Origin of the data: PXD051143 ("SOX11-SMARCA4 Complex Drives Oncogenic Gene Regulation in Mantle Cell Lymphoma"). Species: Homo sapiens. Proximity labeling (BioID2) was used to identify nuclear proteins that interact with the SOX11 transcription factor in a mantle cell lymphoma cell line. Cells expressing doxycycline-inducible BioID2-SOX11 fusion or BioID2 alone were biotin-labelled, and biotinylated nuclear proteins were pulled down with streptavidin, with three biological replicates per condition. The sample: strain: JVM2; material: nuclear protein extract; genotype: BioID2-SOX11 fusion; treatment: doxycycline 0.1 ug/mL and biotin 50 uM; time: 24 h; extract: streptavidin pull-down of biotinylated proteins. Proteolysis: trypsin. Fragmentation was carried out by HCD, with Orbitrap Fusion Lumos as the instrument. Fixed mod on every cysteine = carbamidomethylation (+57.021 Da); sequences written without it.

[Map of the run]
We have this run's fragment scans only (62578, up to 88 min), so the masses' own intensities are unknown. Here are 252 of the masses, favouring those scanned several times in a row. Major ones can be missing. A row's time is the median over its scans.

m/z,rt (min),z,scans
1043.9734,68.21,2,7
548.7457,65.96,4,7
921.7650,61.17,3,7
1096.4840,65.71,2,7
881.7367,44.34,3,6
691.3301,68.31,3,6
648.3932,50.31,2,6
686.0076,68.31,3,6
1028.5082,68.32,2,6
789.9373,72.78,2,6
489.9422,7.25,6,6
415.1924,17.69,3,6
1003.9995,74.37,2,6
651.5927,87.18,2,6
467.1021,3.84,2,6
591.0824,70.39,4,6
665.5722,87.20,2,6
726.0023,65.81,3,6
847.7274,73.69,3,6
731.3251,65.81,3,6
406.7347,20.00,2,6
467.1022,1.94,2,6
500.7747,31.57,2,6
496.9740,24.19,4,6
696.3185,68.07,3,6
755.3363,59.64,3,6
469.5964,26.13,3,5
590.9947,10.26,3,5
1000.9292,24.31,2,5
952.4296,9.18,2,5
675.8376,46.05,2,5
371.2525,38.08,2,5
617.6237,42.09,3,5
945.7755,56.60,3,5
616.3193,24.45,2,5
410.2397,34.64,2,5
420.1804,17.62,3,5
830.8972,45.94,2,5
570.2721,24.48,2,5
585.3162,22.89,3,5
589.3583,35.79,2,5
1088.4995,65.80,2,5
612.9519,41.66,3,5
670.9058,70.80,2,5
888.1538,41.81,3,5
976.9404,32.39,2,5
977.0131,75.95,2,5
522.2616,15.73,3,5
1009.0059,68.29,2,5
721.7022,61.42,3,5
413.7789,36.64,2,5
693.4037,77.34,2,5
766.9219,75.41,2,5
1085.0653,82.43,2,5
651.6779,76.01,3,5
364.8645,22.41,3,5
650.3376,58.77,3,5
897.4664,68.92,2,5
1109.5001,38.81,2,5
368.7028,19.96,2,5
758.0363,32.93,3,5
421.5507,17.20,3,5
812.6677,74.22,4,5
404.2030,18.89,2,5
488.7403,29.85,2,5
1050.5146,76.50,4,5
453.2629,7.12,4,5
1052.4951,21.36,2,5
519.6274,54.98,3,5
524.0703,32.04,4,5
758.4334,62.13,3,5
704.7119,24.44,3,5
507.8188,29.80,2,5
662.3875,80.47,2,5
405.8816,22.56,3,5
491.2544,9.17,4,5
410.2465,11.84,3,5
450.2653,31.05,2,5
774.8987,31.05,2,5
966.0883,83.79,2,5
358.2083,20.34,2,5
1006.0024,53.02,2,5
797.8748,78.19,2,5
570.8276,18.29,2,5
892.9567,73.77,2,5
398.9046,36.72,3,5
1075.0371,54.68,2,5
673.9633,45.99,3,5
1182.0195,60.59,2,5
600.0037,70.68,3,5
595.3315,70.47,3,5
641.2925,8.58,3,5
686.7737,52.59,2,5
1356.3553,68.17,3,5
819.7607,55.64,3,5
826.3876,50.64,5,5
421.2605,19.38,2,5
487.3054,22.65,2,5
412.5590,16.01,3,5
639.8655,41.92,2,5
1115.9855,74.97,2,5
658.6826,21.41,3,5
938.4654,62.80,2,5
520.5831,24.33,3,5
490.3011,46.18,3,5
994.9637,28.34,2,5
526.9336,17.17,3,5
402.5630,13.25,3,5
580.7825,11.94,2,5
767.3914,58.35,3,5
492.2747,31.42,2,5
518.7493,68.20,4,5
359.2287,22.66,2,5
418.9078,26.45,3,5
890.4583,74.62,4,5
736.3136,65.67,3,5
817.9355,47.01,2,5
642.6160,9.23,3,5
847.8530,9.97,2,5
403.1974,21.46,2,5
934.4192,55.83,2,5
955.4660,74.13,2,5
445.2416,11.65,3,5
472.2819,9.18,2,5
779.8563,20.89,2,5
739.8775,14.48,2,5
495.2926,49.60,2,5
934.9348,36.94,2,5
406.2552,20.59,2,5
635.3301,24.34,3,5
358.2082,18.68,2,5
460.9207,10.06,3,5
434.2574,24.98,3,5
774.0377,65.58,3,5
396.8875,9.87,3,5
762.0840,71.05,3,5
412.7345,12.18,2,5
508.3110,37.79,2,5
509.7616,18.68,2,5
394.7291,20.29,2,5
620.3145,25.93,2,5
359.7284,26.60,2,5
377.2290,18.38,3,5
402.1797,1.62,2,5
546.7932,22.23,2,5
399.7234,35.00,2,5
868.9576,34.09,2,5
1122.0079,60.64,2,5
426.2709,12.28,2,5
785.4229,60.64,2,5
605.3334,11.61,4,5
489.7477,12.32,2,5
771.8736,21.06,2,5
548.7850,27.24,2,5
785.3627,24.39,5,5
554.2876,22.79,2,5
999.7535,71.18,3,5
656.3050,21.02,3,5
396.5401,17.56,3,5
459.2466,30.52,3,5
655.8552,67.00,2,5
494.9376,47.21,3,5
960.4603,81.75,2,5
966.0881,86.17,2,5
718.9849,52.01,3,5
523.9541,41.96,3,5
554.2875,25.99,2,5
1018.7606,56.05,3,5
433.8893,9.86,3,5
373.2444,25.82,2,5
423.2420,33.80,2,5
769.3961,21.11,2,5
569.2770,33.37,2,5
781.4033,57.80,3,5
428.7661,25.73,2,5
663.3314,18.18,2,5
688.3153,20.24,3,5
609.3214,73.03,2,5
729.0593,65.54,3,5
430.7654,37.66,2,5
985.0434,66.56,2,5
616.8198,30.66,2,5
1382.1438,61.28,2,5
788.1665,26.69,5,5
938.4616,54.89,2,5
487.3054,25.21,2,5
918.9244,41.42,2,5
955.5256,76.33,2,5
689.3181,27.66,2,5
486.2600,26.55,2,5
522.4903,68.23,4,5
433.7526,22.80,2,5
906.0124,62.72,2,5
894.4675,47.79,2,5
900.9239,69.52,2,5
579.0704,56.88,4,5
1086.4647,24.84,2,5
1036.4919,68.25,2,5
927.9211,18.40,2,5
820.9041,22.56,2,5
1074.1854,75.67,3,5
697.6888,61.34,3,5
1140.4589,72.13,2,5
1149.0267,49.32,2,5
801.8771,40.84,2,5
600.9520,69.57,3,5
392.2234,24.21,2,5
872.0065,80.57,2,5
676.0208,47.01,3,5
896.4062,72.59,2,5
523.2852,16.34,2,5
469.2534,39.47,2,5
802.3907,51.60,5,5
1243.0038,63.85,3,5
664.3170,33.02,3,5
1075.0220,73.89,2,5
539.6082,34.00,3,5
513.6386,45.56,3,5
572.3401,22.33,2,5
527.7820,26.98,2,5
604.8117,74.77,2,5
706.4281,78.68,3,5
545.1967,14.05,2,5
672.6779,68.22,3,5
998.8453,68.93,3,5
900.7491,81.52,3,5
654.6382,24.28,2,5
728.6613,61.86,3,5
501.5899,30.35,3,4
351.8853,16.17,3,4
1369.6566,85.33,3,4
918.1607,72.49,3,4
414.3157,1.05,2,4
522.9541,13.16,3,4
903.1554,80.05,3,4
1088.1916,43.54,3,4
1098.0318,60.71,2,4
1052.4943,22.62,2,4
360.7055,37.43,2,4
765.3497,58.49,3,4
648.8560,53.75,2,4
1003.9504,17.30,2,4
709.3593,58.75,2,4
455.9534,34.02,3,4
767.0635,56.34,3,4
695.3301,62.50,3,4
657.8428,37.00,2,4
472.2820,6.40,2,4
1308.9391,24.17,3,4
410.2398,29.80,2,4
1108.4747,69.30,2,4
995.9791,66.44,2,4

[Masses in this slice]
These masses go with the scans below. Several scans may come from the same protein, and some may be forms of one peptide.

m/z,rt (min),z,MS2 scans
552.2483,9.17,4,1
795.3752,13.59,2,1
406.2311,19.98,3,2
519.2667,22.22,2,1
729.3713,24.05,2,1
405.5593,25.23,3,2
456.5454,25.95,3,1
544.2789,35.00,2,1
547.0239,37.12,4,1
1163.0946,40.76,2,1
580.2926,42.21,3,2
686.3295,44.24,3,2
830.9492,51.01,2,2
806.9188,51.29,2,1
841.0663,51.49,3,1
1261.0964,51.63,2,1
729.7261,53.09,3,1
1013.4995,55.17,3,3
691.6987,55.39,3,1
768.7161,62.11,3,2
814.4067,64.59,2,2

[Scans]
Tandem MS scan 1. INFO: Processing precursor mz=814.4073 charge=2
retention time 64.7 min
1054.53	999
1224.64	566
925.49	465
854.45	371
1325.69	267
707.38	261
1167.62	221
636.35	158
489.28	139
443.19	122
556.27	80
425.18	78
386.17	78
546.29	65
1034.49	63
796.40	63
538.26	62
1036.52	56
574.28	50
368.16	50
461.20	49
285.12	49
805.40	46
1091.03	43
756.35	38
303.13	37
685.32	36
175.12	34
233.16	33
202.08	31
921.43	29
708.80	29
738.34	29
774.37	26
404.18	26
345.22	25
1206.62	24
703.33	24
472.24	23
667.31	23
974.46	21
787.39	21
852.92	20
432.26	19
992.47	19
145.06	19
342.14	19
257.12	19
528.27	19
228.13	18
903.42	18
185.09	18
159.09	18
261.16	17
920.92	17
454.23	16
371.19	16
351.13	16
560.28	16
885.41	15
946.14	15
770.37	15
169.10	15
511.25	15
Call: SGGTTGIEAFAFGSGLR
Confidence: very high
From: Histone-lysine N-methyltransferase SETD1A (SETD1A, O15047)
Peaks accounted for: 145.06 is b2, 175.12 is y1, 202.08 is b3, 285.12 is b4-H2O, 303.13 is b4, 345.22 is y3, 371.19 is int(GIEA), 386.17 is b5-H2O, 404.18 is b5, 432.26 is y4, 443.19 is b6-H2O, 461.20 is b6, 489.28 is y5, 546.29 is a7, 556.27 is b7-H2O, 574.28 is b7, 636.35 is y6, 685.32 is b8-H2O, 703.33 is b8, 707.38 is y7, 756.35 is b9-H2O, 774.37 is b9, 805.40 is p-H2O^2, 854.45 is y8, 903.42 is b10-H2O, 921.43 is b10, 925.49 is y9, 974.46 is b11-H2O, 992.47 is b11, 1036.52 is y10-H2O, 1054.53 is y10, 1167.62 is y11, 1206.62 is y12-H2O, 1224.64 is y12, 1325.69 is y13

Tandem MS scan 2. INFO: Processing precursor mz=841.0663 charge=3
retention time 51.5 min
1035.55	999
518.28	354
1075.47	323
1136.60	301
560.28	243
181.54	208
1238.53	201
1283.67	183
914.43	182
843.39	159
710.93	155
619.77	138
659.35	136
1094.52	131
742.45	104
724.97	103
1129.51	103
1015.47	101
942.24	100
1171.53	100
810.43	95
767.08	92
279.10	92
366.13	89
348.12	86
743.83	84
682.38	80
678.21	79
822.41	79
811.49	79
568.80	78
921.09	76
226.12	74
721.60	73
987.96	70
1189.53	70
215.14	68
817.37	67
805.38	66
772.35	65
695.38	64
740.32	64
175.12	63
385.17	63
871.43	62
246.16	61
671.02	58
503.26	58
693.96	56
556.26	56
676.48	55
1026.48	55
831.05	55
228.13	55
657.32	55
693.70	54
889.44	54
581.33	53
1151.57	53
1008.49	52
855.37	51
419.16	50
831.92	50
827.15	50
Call: LPSSSGNSSSGNYFTPQQTSSFLK
Confidence: high
From: Transcription factor SPT20 homolog (SUPT20H, Q8NEM7)
Peaks accounted for: 226.12 is int(PQ), 518.28 is y9^2, 568.80 is y10^2, 581.33 is y5, 682.38 is y6, 810.43 is y7, 817.37 is b9, 987.96 is y18-H2O^2, 1035.55 is y9, 1075.47 is b12, 1136.60 is y10, 1238.53 is b13, 1283.67 is y11

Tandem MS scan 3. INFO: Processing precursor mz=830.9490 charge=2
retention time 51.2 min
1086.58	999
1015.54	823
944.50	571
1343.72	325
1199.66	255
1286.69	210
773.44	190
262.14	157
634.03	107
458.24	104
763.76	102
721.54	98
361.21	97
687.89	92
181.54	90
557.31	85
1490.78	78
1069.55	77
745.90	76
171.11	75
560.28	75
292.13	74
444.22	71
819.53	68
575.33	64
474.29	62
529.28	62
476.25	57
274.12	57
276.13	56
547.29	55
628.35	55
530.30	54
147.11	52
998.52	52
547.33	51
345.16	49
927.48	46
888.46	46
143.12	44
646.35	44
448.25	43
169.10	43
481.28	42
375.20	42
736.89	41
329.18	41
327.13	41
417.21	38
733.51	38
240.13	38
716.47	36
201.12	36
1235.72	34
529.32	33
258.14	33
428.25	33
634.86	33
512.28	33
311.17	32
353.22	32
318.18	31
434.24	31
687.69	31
Call: VAFGSLAANGPTTLVDK
Confidence: very high
From: Nuclear pore complex protein Nup50 (NUP50, Q9UKX7)
Peaks accounted for: 143.12 is a2, 147.11 is y1, 171.11 is b2, 201.12 is int(SL), 240.13 is int(GSL-H2O), 258.14 is int(GSL), 262.14 is y2, 274.12 is int(FGS-H2O), 276.13 is int(AFG), 292.13 is int(FGS), 318.18 is b3, 329.18 is int(GSLA), 361.21 is y3, 375.20 is b4, 444.22 is b5-H2O, 474.29 is y4, 557.31 is b6-H2O, 575.33 is y5, 628.35 is b7-H2O, 646.35 is b7, 736.89 is y15-H2O^2, 745.90 is y15^2, 773.44 is y7, 888.46 is b10, 927.48 is y9-NH3, 944.50 is y9, 998.52 is y10-NH3, 1015.54 is y10, 1199.66 is y12, 1286.69 is y13, 1343.72 is y14, 1490.78 is y15

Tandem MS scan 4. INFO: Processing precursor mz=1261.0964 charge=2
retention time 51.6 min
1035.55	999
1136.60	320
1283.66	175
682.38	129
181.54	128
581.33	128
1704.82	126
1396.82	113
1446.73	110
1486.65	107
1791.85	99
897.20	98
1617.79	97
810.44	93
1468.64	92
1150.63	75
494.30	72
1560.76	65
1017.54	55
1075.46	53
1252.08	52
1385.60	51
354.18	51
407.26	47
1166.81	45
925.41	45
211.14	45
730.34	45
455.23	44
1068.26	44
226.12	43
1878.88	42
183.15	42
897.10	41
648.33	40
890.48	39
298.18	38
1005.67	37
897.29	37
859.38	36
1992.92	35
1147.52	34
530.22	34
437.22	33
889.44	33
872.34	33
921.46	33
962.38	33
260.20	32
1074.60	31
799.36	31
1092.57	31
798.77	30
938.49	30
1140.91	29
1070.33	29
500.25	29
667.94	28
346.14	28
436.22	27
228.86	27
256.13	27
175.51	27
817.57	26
The same neutral mass as scan 2, at another charge and at about the same time. Recurring here: scan 2's b12, y5, y6, y7, y9, y10 and y11.
Call: LPSSSGNSSSGNYFTPQQTSSFLK
Confidence: very high
From: Transcription factor SPT20 homolog (SUPT20H, Q8NEM7)
Peaks accounted for: 183.15 is a2, 211.14 is b2, 226.12 is int(PQ), 260.20 is y2, 298.18 is b3, 346.14 is int(SSGN), 354.18 is int(PQQ), 407.26 is y3, 455.23 is int(TPQQ), 494.30 is y4, 530.22 is int(PSSSGN), 581.33 is y5, 682.38 is y6, 730.34 is b8, 799.36 is b9-H2O, 810.44 is y7, 921.46 is y8-NH3, 938.49 is y8, 1017.54 is y9-H2O, 1035.55 is y9, 1075.46 is b12, 1136.60 is y10, 1147.52 is y22-NH3^2, 1252.08 is p-H2O^2, 1283.66 is y11, 1385.60 is b14, 1446.73 is y12, 1468.64 is b15-H2O, 1486.65 is b15, 1560.76 is y13, 1617.79 is y14, 1704.82 is y15, 1791.85 is y16, 1878.88 is y17, 1992.92 is y18

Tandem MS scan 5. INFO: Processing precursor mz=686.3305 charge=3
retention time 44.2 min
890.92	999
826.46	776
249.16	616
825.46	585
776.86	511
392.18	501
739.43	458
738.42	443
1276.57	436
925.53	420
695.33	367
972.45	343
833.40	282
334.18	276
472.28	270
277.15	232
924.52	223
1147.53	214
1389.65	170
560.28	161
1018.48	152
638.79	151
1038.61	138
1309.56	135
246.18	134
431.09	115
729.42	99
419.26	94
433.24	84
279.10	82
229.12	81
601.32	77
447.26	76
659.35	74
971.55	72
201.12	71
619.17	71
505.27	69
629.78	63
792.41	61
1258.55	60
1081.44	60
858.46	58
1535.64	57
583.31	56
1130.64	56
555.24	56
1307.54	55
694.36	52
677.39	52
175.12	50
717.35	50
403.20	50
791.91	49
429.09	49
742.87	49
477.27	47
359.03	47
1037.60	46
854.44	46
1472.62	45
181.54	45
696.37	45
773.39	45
Call: LYDLYIEECEKEPEVK
Confidence: very high
From: Transcription factor SPT20 homolog (SUPT20H, Q8NEM7)
Peaks accounted for: 201.12 is int(DL-CO), 229.12 is int(DL), 246.18 is y2, 249.16 is a2, 277.15 is b2, 279.10 is int(YD), 392.18 is b3, 472.28 is y4, 477.27 is a4, 505.27 is b4, 555.24 is int(YDLY), 583.31 is y5-H2O, 601.32 is y5, 629.78 is y10-H2O^2, 638.79 is y10^2, 695.33 is y11^2, 729.42 is y6, 776.86 is y12^2, 833.40 is y13^2, 858.46 is y7, 890.92 is y14^2, 972.45 is y15^2, 1018.48 is y8, 1147.53 is y9, 1258.55 is y10-H2O, 1276.57 is y10, 1389.65 is y11
Likely co-fragmented peptide: LGYLVSPPQQIR, charge 2, m/z 685.89; its peaks: 175.12 is y1, 334.18 is b3, 447.26 is b4, 738.42 is y6, 825.46 is y7, 924.52 is y8, 1037.60 is y9

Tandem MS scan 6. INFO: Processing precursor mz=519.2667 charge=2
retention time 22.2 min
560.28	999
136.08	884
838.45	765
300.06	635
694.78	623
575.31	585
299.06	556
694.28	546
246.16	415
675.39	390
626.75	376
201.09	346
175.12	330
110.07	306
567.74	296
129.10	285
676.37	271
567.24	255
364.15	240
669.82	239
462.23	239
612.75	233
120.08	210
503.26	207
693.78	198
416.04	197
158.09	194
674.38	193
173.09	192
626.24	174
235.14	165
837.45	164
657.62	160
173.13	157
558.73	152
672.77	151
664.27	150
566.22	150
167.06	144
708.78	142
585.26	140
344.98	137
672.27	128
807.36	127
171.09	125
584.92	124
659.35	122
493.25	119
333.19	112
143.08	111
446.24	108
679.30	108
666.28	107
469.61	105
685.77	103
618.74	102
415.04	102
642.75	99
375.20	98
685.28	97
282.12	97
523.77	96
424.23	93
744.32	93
Call: AEYVIESAR
Confidence: very high
From: Transcription factor SPT20 homolog (SUPT20H, Q8NEM7)
Peaks accounted for: 136.08 is immonium Y, 158.09 is y1-NH3, 173.09 is a2, 175.12 is y1, 201.09 is b2, 246.16 is y2, 333.19 is y3, 364.15 is b3, 462.23 is y4, 575.31 is y5, 674.38 is y6, 837.45 is y7

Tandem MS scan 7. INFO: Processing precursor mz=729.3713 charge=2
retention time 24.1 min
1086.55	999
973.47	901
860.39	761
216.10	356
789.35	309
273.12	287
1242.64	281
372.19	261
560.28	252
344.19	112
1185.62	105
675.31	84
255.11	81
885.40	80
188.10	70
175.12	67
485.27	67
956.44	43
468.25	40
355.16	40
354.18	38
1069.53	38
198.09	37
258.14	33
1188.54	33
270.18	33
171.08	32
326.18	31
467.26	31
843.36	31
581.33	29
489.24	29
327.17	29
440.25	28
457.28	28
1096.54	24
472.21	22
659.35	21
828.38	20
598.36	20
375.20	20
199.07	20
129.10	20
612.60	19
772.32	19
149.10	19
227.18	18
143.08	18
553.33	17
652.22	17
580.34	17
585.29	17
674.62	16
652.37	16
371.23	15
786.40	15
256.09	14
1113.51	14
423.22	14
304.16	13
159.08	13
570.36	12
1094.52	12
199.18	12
Call: NTGVILANDANAER
Confidence: very high
From: 28S rRNA (cytosine(4447)-C(5))-methyltransferase (NOP2, P46087)
Peaks accounted for: 159.08 is int(TG), 175.12 is y1, 188.10 is a2, 198.09 is b2-H2O, 199.07 is b2-NH3, 199.18 is int(IL-CO), 216.10 is b2, 227.18 is int(IL), 255.11 is b3-H2O, 256.09 is b3-NH3, 258.14 is int(TGV), 270.18 is int(GVI), 273.12 is b3, 304.16 is y2, 344.19 is a4, 354.18 is b4-H2O, 355.16 is b4-NH3, 371.23 is int(TGVI), 372.19 is b4, 375.20 is y3, 457.28 is a5, 467.26 is b5-H2O, 468.25 is b5-NH3, 472.21 is y4-NH3, 485.27 is b5, 489.24 is y4, 560.28 is y5, 570.36 is a6, 580.34 is b6-H2O, 581.33 is b6-NH3, 598.36 is b6, 652.37 is b7-NH3, 675.31 is y6, 772.32 is y7-NH3, 789.35 is y7, 843.36 is y8-NH3, 860.39 is y8, 956.44 is y9-NH3, 973.47 is y9, 1069.53 is y10-NH3, 1086.55 is y10, 1185.62 is y11, 1242.64 is y12

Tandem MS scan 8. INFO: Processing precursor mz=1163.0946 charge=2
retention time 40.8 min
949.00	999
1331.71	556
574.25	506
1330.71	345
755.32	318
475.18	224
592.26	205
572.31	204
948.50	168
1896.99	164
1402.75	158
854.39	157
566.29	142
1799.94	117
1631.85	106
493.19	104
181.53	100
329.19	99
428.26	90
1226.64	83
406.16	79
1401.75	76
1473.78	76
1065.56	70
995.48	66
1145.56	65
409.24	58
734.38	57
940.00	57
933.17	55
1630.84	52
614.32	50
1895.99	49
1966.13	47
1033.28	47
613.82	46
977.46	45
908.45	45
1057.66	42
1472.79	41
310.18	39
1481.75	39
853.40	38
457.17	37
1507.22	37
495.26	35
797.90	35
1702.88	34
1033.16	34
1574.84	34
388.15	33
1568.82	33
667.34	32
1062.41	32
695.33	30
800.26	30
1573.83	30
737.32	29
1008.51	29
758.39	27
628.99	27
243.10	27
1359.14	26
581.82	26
Call: GDGVTPPAGTAAPAPPPLSQDVPGR
Confidence: high
From: Histone-lysine N-methyltransferase EHMT2 (EHMT2, Q96KQ7)
Peaks accounted for: 329.19 is y3, 428.26 is y4, 495.26 is int(PPAGTA), 667.34 is a8, 695.33 is b8, 853.40 is b10, 948.50 is y20^2, 977.46 is b12-H2O, 995.48 is b12, 1065.56 is y10, 1145.56 is b14-H2O, 1330.71 is y13, 1331.71 is y13 isotope, 1401.75 is y14, 1472.79 is y15, 1573.83 is y16, 1574.84 is y16 isotope, 1630.84 is y17, 1895.99 is y20

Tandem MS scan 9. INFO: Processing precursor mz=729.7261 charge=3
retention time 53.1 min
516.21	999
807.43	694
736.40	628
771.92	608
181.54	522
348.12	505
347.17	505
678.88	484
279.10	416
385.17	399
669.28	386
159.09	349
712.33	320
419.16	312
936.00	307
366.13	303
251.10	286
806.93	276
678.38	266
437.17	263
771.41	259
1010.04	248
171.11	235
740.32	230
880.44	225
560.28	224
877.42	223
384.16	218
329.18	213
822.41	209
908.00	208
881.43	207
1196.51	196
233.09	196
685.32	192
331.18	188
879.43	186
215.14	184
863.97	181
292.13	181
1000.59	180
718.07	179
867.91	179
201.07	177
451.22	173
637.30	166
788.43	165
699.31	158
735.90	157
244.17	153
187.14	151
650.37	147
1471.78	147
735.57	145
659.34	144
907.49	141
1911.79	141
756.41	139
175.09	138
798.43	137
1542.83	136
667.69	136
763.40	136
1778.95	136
Call: VAFGSLAANGPTTLVDKVSN[+0.9840]PK
Confidence: low
Other candidates: VAFGSLAAN[+0.9840]GPTTLVDKVSNPK (very low)
Same sequence; the site is what is uncertain.
From: Nuclear pore complex protein Nup50 (NUP50, Q9UKX7), if the peptide is right
Peaks accounted for, assuming the first: 171.11 is b2, 244.17 is y2, 650.37 is y12^2, 678.88 is y13^2, 735.90 is y14^2, 771.41 is y15^2, 788.43 is y7, 798.43 is y16-NH3^2, 806.93 is y16^2

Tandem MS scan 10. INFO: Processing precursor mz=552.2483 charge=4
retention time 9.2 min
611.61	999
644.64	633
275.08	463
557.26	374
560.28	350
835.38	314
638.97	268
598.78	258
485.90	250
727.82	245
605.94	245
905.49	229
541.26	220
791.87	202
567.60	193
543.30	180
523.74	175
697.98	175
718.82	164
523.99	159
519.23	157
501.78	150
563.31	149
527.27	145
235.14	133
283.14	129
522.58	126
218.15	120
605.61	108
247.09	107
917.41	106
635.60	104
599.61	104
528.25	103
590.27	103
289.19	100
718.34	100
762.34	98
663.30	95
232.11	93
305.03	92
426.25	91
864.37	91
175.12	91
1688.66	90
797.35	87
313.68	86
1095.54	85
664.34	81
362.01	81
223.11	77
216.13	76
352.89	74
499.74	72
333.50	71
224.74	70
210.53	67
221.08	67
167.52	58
Call: GGCVYSKEEDGSTCLHHAAK
Confidence: very high
From: Histone-lysine N-methyltransferase EHMT2 (EHMT2, Q96KQ7)
Peaks accounted for: 216.13 is int(SK), 218.15 is y2, 247.09 is a3, 275.08 is b3, 289.19 is y3, 426.25 is y4, 523.74 is y18^4, 523.99 is y18^4 isotope, 528.25 is y14^3, 541.26 is y10^2, 557.26 is y15^3, 563.31 is y5, 590.27 is y11-NH3^2, 598.78 is y11^2, 611.61 is y16^3, 644.64 is y17^3, 663.30 is y12^2, 697.98 is y18^3, 718.82 is y13-H2O^2, 727.82 is y13^2, 791.87 is y14^2, 835.38 is y15^2

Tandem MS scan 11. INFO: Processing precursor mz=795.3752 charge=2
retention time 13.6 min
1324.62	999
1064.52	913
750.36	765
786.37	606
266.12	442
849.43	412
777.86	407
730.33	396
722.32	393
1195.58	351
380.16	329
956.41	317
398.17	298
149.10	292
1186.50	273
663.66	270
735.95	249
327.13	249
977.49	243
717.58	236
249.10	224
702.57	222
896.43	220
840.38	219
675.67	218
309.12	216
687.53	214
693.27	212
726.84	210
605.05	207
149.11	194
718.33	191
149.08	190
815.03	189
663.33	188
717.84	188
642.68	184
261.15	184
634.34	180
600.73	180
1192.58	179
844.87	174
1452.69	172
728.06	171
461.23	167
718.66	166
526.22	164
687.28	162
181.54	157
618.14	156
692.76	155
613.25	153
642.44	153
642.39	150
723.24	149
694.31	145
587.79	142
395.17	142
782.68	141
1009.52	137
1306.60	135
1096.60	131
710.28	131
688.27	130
Call: HQEGEIFDTEKEK
Confidence: high
From: Large ribosomal subunit protein eL6 (RPL6, Q02878)
Peaks accounted for: 249.10 is b2-NH3, 266.12 is b2, 395.17 is b3, 634.34 is y5, 694.31 is b6, 717.84 is y12-H2O^2, 718.33 is y12-NH3^2, 722.32 is b12^2, 726.84 is y12^2, 786.37 is p-H2O^2, 896.43 is y7, 956.41 is b8, 1009.52 is y8, 1186.50 is b10, 1195.58 is y10, 1306.60 is y11-H2O, 1324.62 is y11, 1452.69 is y12

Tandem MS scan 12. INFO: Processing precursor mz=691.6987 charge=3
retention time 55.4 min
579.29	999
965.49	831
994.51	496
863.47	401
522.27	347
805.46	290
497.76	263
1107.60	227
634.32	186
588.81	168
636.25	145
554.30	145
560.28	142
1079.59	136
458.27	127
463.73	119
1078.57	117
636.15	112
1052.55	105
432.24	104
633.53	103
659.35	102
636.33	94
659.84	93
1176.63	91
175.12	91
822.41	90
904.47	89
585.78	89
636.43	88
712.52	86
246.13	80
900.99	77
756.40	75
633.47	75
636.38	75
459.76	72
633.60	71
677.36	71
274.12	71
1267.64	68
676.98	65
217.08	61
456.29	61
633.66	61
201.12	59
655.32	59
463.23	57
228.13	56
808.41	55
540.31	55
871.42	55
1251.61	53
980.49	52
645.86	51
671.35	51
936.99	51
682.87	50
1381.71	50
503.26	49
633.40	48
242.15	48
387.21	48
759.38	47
Call: no reliable match

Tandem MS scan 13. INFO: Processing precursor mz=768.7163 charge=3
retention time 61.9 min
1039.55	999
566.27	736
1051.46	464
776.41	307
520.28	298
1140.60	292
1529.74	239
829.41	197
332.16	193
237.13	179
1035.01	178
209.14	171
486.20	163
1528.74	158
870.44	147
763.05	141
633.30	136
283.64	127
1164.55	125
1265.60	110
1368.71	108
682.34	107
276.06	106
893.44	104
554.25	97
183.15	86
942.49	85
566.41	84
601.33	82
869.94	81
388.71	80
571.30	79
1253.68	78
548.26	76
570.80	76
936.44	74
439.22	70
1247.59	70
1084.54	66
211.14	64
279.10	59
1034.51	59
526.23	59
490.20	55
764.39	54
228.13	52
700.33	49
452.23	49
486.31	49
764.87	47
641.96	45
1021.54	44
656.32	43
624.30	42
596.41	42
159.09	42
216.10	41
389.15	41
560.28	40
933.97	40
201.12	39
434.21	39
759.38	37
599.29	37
Call: HVNTNPLCDLTPIFKDYEK
Confidence: very high
From: Nuclear pore complex protein Nup50 (NUP50, Q9UKX7)
Peaks accounted for: 183.15 is int(PL-CO), 209.14 is a2, 211.14 is int(PL), 216.10 is int(NT), 237.13 is b2, 276.06 is int(CD), 279.10 is int(DY), 283.64 is b5^2, 332.16 is b6^2, 388.71 is b7^2, 389.15 is int(LCD), 434.21 is b4-H2O, 439.22 is y3, 452.23 is b4, 486.20 is int(PLCD), 486.31 is int(PIFK), 490.20 is int(CDLT), 520.28 is y8^2, 526.23 is b9^2, 548.26 is b5-H2O, 554.25 is y4, 566.27 is b5, 570.80 is y9^2, 571.30 is y9^2 isotope, 599.29 is int(PLCDL), 601.33 is int(PIFKD), 624.30 is b11-H2O^2, 633.30 is b11^2, 682.34 is y5, 700.33 is int(PLCDLT), 759.38 is b7-NH3, 763.05 is p-NH3^3, 764.39 is int(PIFKDY), 764.87 is y12^2, 776.41 is b7, 829.41 is y6, 869.94 is y14^2, 870.44 is y14^2 isotope, 936.44 is b8, 942.49 is y7, 1021.54 is y8-H2O, 1034.51 is y17^2, 1039.55 is y8, 1051.46 is b9, 1140.60 is y9, 1164.55 is b10, 1247.59 is b11-H2O, 1253.68 is y10, 1265.60 is b11, 1368.71 is y11, 1528.74 is y12, 1529.74 is y12 isotope

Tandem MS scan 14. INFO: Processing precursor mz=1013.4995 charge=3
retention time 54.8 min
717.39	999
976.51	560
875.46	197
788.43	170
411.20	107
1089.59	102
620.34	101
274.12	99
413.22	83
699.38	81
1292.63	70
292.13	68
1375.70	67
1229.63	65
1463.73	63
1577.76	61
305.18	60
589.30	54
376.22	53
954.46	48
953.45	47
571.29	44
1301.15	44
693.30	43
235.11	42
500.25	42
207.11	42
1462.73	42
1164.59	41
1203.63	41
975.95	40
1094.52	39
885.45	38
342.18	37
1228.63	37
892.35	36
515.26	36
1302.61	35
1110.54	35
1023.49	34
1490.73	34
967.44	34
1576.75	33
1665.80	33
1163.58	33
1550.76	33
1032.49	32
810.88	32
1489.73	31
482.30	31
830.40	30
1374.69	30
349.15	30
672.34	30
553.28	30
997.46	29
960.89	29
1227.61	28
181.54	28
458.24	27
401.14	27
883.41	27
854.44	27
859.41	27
Call: FSGFGSGAGGKPLEGLSN[+0.9840]GNNITSAPPFASAK
Confidence: moderate
Other candidates: FSGFGSGAGGKPLEGLSNGN[+0.9840]NITSAPPFASAK (very low)
Same sequence; the site is what is uncertain.
From: Nuclear pore complex protein Nup50 (NUP50, Q9UKX7)
Peaks accounted for, assuming the first: 207.11 is a2, 235.11 is b2, 274.12 is b3-H2O, 292.13 is b3, 305.18 is y3, 342.18 is int(PPF), 349.15 is int(SGFG), 376.22 is y4, 401.14 is int(N[+0.9840]GNN), 413.22 is int(APPF), 500.25 is int(PPFAS), 571.29 is int(PPFASA), 620.34 is y6, 693.30 is b8-H2O, 699.38 is y7-H2O, 717.39 is y7, 788.43 is y8, 875.46 is y9, 953.45 is b11, 954.46 is b11 isotope, 976.51 is y10, 1023.49 is b22-NH3^2, 1032.49 is b12-H2O, 1089.59 is y11, 1163.58 is b13, 1164.59 is y24^2, 1203.63 is y12, 1228.63 is y26^2, 1292.63 is b14, 1374.69 is y14, 1462.73 is b16, 1463.73 is b16 isotope, 1489.73 is y15, 1490.73 is y15 isotope, 1576.75 is y16, 1577.76 is y16 isotope

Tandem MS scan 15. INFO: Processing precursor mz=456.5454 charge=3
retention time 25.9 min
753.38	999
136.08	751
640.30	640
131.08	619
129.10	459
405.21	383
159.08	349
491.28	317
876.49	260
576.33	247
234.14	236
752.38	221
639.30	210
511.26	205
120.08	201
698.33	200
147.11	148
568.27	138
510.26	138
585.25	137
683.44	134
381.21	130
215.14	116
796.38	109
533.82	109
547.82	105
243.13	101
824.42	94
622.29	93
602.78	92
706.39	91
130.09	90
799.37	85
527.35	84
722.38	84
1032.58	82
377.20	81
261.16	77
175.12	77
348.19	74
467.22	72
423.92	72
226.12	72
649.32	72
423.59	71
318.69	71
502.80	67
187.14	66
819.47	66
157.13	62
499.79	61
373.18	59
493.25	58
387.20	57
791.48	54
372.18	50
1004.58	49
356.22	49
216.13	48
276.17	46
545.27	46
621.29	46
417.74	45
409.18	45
Call: YDGVHFSVNDSK
Confidence: very high
From: Histone-lysine N-methyltransferase SETD1A (SETD1A, O15047)
Peaks accounted for: 120.08 is immonium F, 129.10 is y1-H2O, 130.09 is y1-NH3, 136.08 is immonium Y, 147.11 is y1, 216.13 is y2-H2O, 234.14 is y2, 467.22 is y8^2, 545.27 is y10^2, 602.78 is y11^2, 649.32 is y6, 796.38 is y7
Likely co-fragmented peptide: SALEEFSK, charge 2, m/z 455.73; its peaks: 159.08 is b2, 381.21 is y3, 510.26 is y4, 639.30 is y5, 752.38 is y6

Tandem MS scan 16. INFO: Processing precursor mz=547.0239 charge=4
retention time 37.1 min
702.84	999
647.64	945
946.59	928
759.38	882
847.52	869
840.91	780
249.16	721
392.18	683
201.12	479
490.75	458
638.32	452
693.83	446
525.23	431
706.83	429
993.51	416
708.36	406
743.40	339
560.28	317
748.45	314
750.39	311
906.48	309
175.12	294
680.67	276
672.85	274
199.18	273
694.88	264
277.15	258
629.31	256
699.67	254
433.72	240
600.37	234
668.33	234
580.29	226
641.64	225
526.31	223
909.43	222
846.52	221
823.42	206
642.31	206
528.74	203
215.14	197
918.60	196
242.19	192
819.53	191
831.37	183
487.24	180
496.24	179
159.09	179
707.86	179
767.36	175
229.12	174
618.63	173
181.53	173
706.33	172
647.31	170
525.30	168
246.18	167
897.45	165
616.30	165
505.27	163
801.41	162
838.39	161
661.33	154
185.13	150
Against scan 5, the neutral mass is about 128.10 Da heavier. Recurring here: scan 5's b2, b3 and b4. Moved by the same mass, divided by the ion's charge: scan 5's y4 to 600.37 (y5 here), y10^2 to 702.84 (y11^2 here), y11^2 to 759.38 (y12^2 here), y12^2 to 840.91 (y13^2 here), y13^2 to 897.45 (y14^2 here).
Call: LYDLYIEECEKEPEVKK
Confidence: high
From: Transcription factor SPT20 homolog (SUPT20H, Q8NEM7)
Peaks accounted for: 249.16 is a2, 277.15 is b2, 392.18 is b3, 505.27 is b4, 600.37 is y5, 629.31 is y10-H2O^2, 638.32 is y10^2, 668.33 is b5, 693.83 is y11-H2O^2, 702.84 is y11^2, 759.38 is y12^2, 840.91 is y13^2, 897.45 is y14^2

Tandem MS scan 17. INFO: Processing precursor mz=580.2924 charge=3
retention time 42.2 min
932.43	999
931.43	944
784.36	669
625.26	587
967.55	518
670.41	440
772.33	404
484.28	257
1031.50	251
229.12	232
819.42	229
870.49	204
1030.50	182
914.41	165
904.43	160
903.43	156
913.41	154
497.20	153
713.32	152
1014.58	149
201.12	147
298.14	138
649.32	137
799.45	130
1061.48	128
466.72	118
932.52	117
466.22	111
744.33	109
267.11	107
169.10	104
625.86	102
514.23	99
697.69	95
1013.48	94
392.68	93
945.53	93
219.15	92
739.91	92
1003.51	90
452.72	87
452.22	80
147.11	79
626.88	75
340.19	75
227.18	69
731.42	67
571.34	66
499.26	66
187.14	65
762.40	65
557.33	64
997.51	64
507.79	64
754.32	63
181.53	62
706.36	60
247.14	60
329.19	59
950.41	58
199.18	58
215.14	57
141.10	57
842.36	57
Call: HETEQFPAEPLELAK
Confidence: very high
From: Transcription elongation factor SPT6 (SUPT6H, Q7KZ85)
Peaks accounted for: 147.11 is y1, 201.12 is y2-NH3, 267.11 is b2, 298.14 is int(PAE), 340.19 is int(EPL), 484.28 is y9^2, 497.20 is b4, 625.26 is b5, 670.41 is y6, 744.33 is a6, 754.32 is b6-H2O, 772.33 is b6, 799.45 is y7, 870.49 is y8, 967.55 is y9

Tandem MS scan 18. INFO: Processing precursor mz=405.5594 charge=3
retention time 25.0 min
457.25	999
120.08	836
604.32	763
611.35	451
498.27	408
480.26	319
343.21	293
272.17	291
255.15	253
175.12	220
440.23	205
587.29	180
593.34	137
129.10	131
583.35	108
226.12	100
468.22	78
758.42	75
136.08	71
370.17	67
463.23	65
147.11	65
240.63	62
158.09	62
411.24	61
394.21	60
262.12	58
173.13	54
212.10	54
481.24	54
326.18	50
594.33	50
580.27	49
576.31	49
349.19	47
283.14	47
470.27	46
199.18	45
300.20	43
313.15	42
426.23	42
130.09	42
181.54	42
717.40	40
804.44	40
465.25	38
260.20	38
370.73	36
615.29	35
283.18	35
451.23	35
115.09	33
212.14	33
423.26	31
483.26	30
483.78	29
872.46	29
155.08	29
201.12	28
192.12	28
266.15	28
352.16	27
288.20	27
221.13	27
Call: KGPQSLFNAPR
Confidence: very high
From: 28S rRNA (cytosine(4447)-C(5))-methyltransferase (NOP2, P46087)
Peaks accounted for: 120.08 is immonium F, 155.08 is int(GP), 158.09 is y1-NH3, 173.13 is int(SL-CO), 175.12 is y1, 201.12 is int(SL), 226.12 is int(PQ), 240.63 is b5-H2O^2, 255.15 is y2-NH3, 262.12 is int(FN), 266.15 is b3-NH3, 272.17 is y2, 283.14 is int(GPQ), 283.18 is b3, 313.15 is int(PQS), 326.18 is y3-NH3, 343.21 is y3, 370.17 is int(GPQS), 394.21 is b4-NH3, 411.24 is b4, 426.23 is int(PQSL), 440.23 is y4-NH3, 457.25 is y4, 470.27 is a5, 480.26 is b5-H2O, 481.24 is b5-NH3, 498.27 is b5, 583.35 is a6, 587.29 is y5-NH3, 593.34 is b6-H2O, 594.33 is b6-NH3, 604.32 is y5, 611.35 is b6, 717.40 is y6, 758.42 is b7, 804.44 is y7, 872.46 is b8

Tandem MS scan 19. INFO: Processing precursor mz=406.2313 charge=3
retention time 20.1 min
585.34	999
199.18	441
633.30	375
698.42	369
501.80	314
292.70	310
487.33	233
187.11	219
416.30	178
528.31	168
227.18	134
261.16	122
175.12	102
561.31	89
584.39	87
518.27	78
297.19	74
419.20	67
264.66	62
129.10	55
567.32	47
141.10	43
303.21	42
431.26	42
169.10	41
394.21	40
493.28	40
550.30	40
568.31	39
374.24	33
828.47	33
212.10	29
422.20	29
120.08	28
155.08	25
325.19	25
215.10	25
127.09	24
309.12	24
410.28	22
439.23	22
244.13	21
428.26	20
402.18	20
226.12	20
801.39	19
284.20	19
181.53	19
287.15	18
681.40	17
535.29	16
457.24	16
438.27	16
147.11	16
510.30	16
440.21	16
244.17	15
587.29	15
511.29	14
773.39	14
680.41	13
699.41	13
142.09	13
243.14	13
Call: DVFRDPALKR
Confidence: very high
From: Large ribosomal subunit protein eL27 (RPL27, P61353)
Peaks accounted for: 120.08 is immonium F, 175.12 is y1, 187.11 is a2, 215.10 is b2, 244.17 is y4^2, 292.70 is y5^2, 303.21 is y2, 410.28 is int(PALK), 416.30 is y3, 419.20 is int(FRD), 428.26 is y7^2, 487.33 is y4, 493.28 is y8-NH3^2, 501.80 is y8^2, 518.27 is b4, 584.39 is y5, 633.30 is b5, 699.41 is y6, 773.39 is a7, 801.39 is b7
Likely co-fragmented peptide: ILGPGLNK, charge 2, m/z 406.26; its peaks: 147.11 is y1, 227.18 is b2, 261.16 is y2, 284.20 is b3, 374.24 is y3, 431.26 is y4, 438.27 is b5, 528.31 is y5, 585.34 is y6, 698.42 is y7

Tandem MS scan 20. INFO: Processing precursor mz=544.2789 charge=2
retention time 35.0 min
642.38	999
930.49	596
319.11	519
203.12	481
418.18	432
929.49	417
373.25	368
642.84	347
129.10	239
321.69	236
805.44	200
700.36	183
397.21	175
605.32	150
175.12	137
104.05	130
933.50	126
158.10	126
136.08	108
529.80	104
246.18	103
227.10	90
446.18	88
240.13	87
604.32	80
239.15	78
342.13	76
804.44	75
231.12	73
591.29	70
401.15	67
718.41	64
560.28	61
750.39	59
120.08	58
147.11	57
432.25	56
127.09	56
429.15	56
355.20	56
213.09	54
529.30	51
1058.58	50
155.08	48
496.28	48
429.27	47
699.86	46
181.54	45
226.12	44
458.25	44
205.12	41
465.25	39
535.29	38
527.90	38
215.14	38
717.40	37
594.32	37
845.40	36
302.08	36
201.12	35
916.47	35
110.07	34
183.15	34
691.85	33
Call: GPQ[+0.9840]SLFNAPR
Confidence: very low
From: 28S rRNA (cytosine(4447)-C(5))-methyltransferase (NOP2, P46087), if the peptide is right
Peaks accounted for: 120.08 is immonium F, 127.09 is a2, 155.08 is b2, 175.12 is y1, 604.32 is y5, 717.40 is y6, 804.44 is y7

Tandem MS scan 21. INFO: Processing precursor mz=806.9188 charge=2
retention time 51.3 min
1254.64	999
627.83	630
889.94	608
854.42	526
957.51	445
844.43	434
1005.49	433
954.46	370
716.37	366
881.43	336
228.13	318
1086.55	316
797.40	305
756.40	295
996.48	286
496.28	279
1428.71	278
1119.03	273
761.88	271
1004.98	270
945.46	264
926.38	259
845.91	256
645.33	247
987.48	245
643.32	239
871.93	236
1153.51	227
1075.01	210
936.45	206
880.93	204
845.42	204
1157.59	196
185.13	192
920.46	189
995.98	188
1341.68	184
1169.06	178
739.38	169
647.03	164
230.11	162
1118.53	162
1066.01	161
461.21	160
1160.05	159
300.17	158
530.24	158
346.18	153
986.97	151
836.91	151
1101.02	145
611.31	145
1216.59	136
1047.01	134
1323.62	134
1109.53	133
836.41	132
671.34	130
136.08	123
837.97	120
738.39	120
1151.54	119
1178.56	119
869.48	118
Call: ALSSPAELQAAIDGNR
Confidence: very high
From: AT-rich interactive domain-containing protein 3B (ARID3B, Q8IVW6)
Peaks accounted for: 185.13 is b2, 346.18 is y3, 461.21 is y4, 627.83 is y12^2, 645.33 is y6, 671.34 is y13^2, 716.37 is y7, 844.43 is y8, 957.51 is y9, 1086.55 is y10, 1157.59 is y11, 1254.64 is y12, 1341.68 is y13, 1428.71 is y14

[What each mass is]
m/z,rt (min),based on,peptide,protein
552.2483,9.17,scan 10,GGCVYSKEEDGSTCLHHAAK,EHMT2
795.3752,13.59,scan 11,HQEGEIFDTEKEK,RPL6
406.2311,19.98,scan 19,DVFRDPALKR,RPL27
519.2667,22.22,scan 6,AEYVIESAR,SUPT20H
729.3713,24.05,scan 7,NTGVILANDANAER,NOP2
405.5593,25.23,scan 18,KGPQSLFNAPR,NOP2
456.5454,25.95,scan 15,YDGVHFSVNDSK,SETD1A
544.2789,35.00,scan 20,GPQ[+0.9840]SLFNAPR (only a guess),"NOP2, if the peptide is right"
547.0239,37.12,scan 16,LYDLYIEECEKEPEVKK,SUPT20H
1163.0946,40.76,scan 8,GDGVTPPAGTAAPAPPPLSQDVPGR,EHMT2
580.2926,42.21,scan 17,HETEQFPAEPLELAK,SUPT6H
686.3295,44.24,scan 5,LYDLYIEECEKEPEVK,SUPT20H
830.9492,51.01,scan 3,VAFGSLAANGPTTLVDK,NUP50
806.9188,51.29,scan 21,ALSSPAELQAAIDGNR,ARID3B
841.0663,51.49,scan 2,LPSSSGNSSSGNYFTPQQTSSFLK,SUPT20H
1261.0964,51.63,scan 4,LPSSSGNSSSGNYFTPQQTSSFLK,SUPT20H
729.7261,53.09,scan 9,VAFGSLAANGPTTLVDKVSN[+0.9840]PK (uncertain),"NUP50, if the peptide is right"
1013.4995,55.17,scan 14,FSGFGSGAGGKPLEGLSN[+0.9840]GNNITSAPPFASAK (site uncertain),NUP50
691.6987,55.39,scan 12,unknown,-
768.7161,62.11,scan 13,HVNTNPLCDLTPIFKDYEK,NUP50
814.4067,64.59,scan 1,SGGTTGIEAFAFGSGLR,SETD1A

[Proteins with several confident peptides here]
- Scans 1 and 15: 2 peptides of Histone-lysine N-methyltransferase SETD1A (SETD1A, O15047). These scans cover residues 42-53 and 869-885 of its 1707 residues.
- Scans 2, 4, 5, 6 and 16: 4 peptides of Transcription factor SPT20 homolog (SUPT20H, Q8NEM7). These scans cover residues 12-20, 40-56 and 468-491 of its 779 residues.
- Scans 3, 13 and 14: 3 peptides of Nuclear pore complex protein Nup50 (NUP50, Q9UKX7). These scans cover residues 73-104, 111-127 and 174-192 of its 468 residues. Scan 9 may belong here too.
- Scans 7 and 18: 2 peptides of 28S rRNA (cytosine(4447)-C(5))-methyltransferase (NOP2, P46087). These scans cover residues 92-102 and 408-421 of its 812 residues. Scan 20 may belong here too.
- Scans 8 and 10: 2 peptides of Histone-lysine N-methyltransferase EHMT2 (EHMT2, Q96KQ7). These scans cover residues 551-575 and 741-760 of its 1210 residues.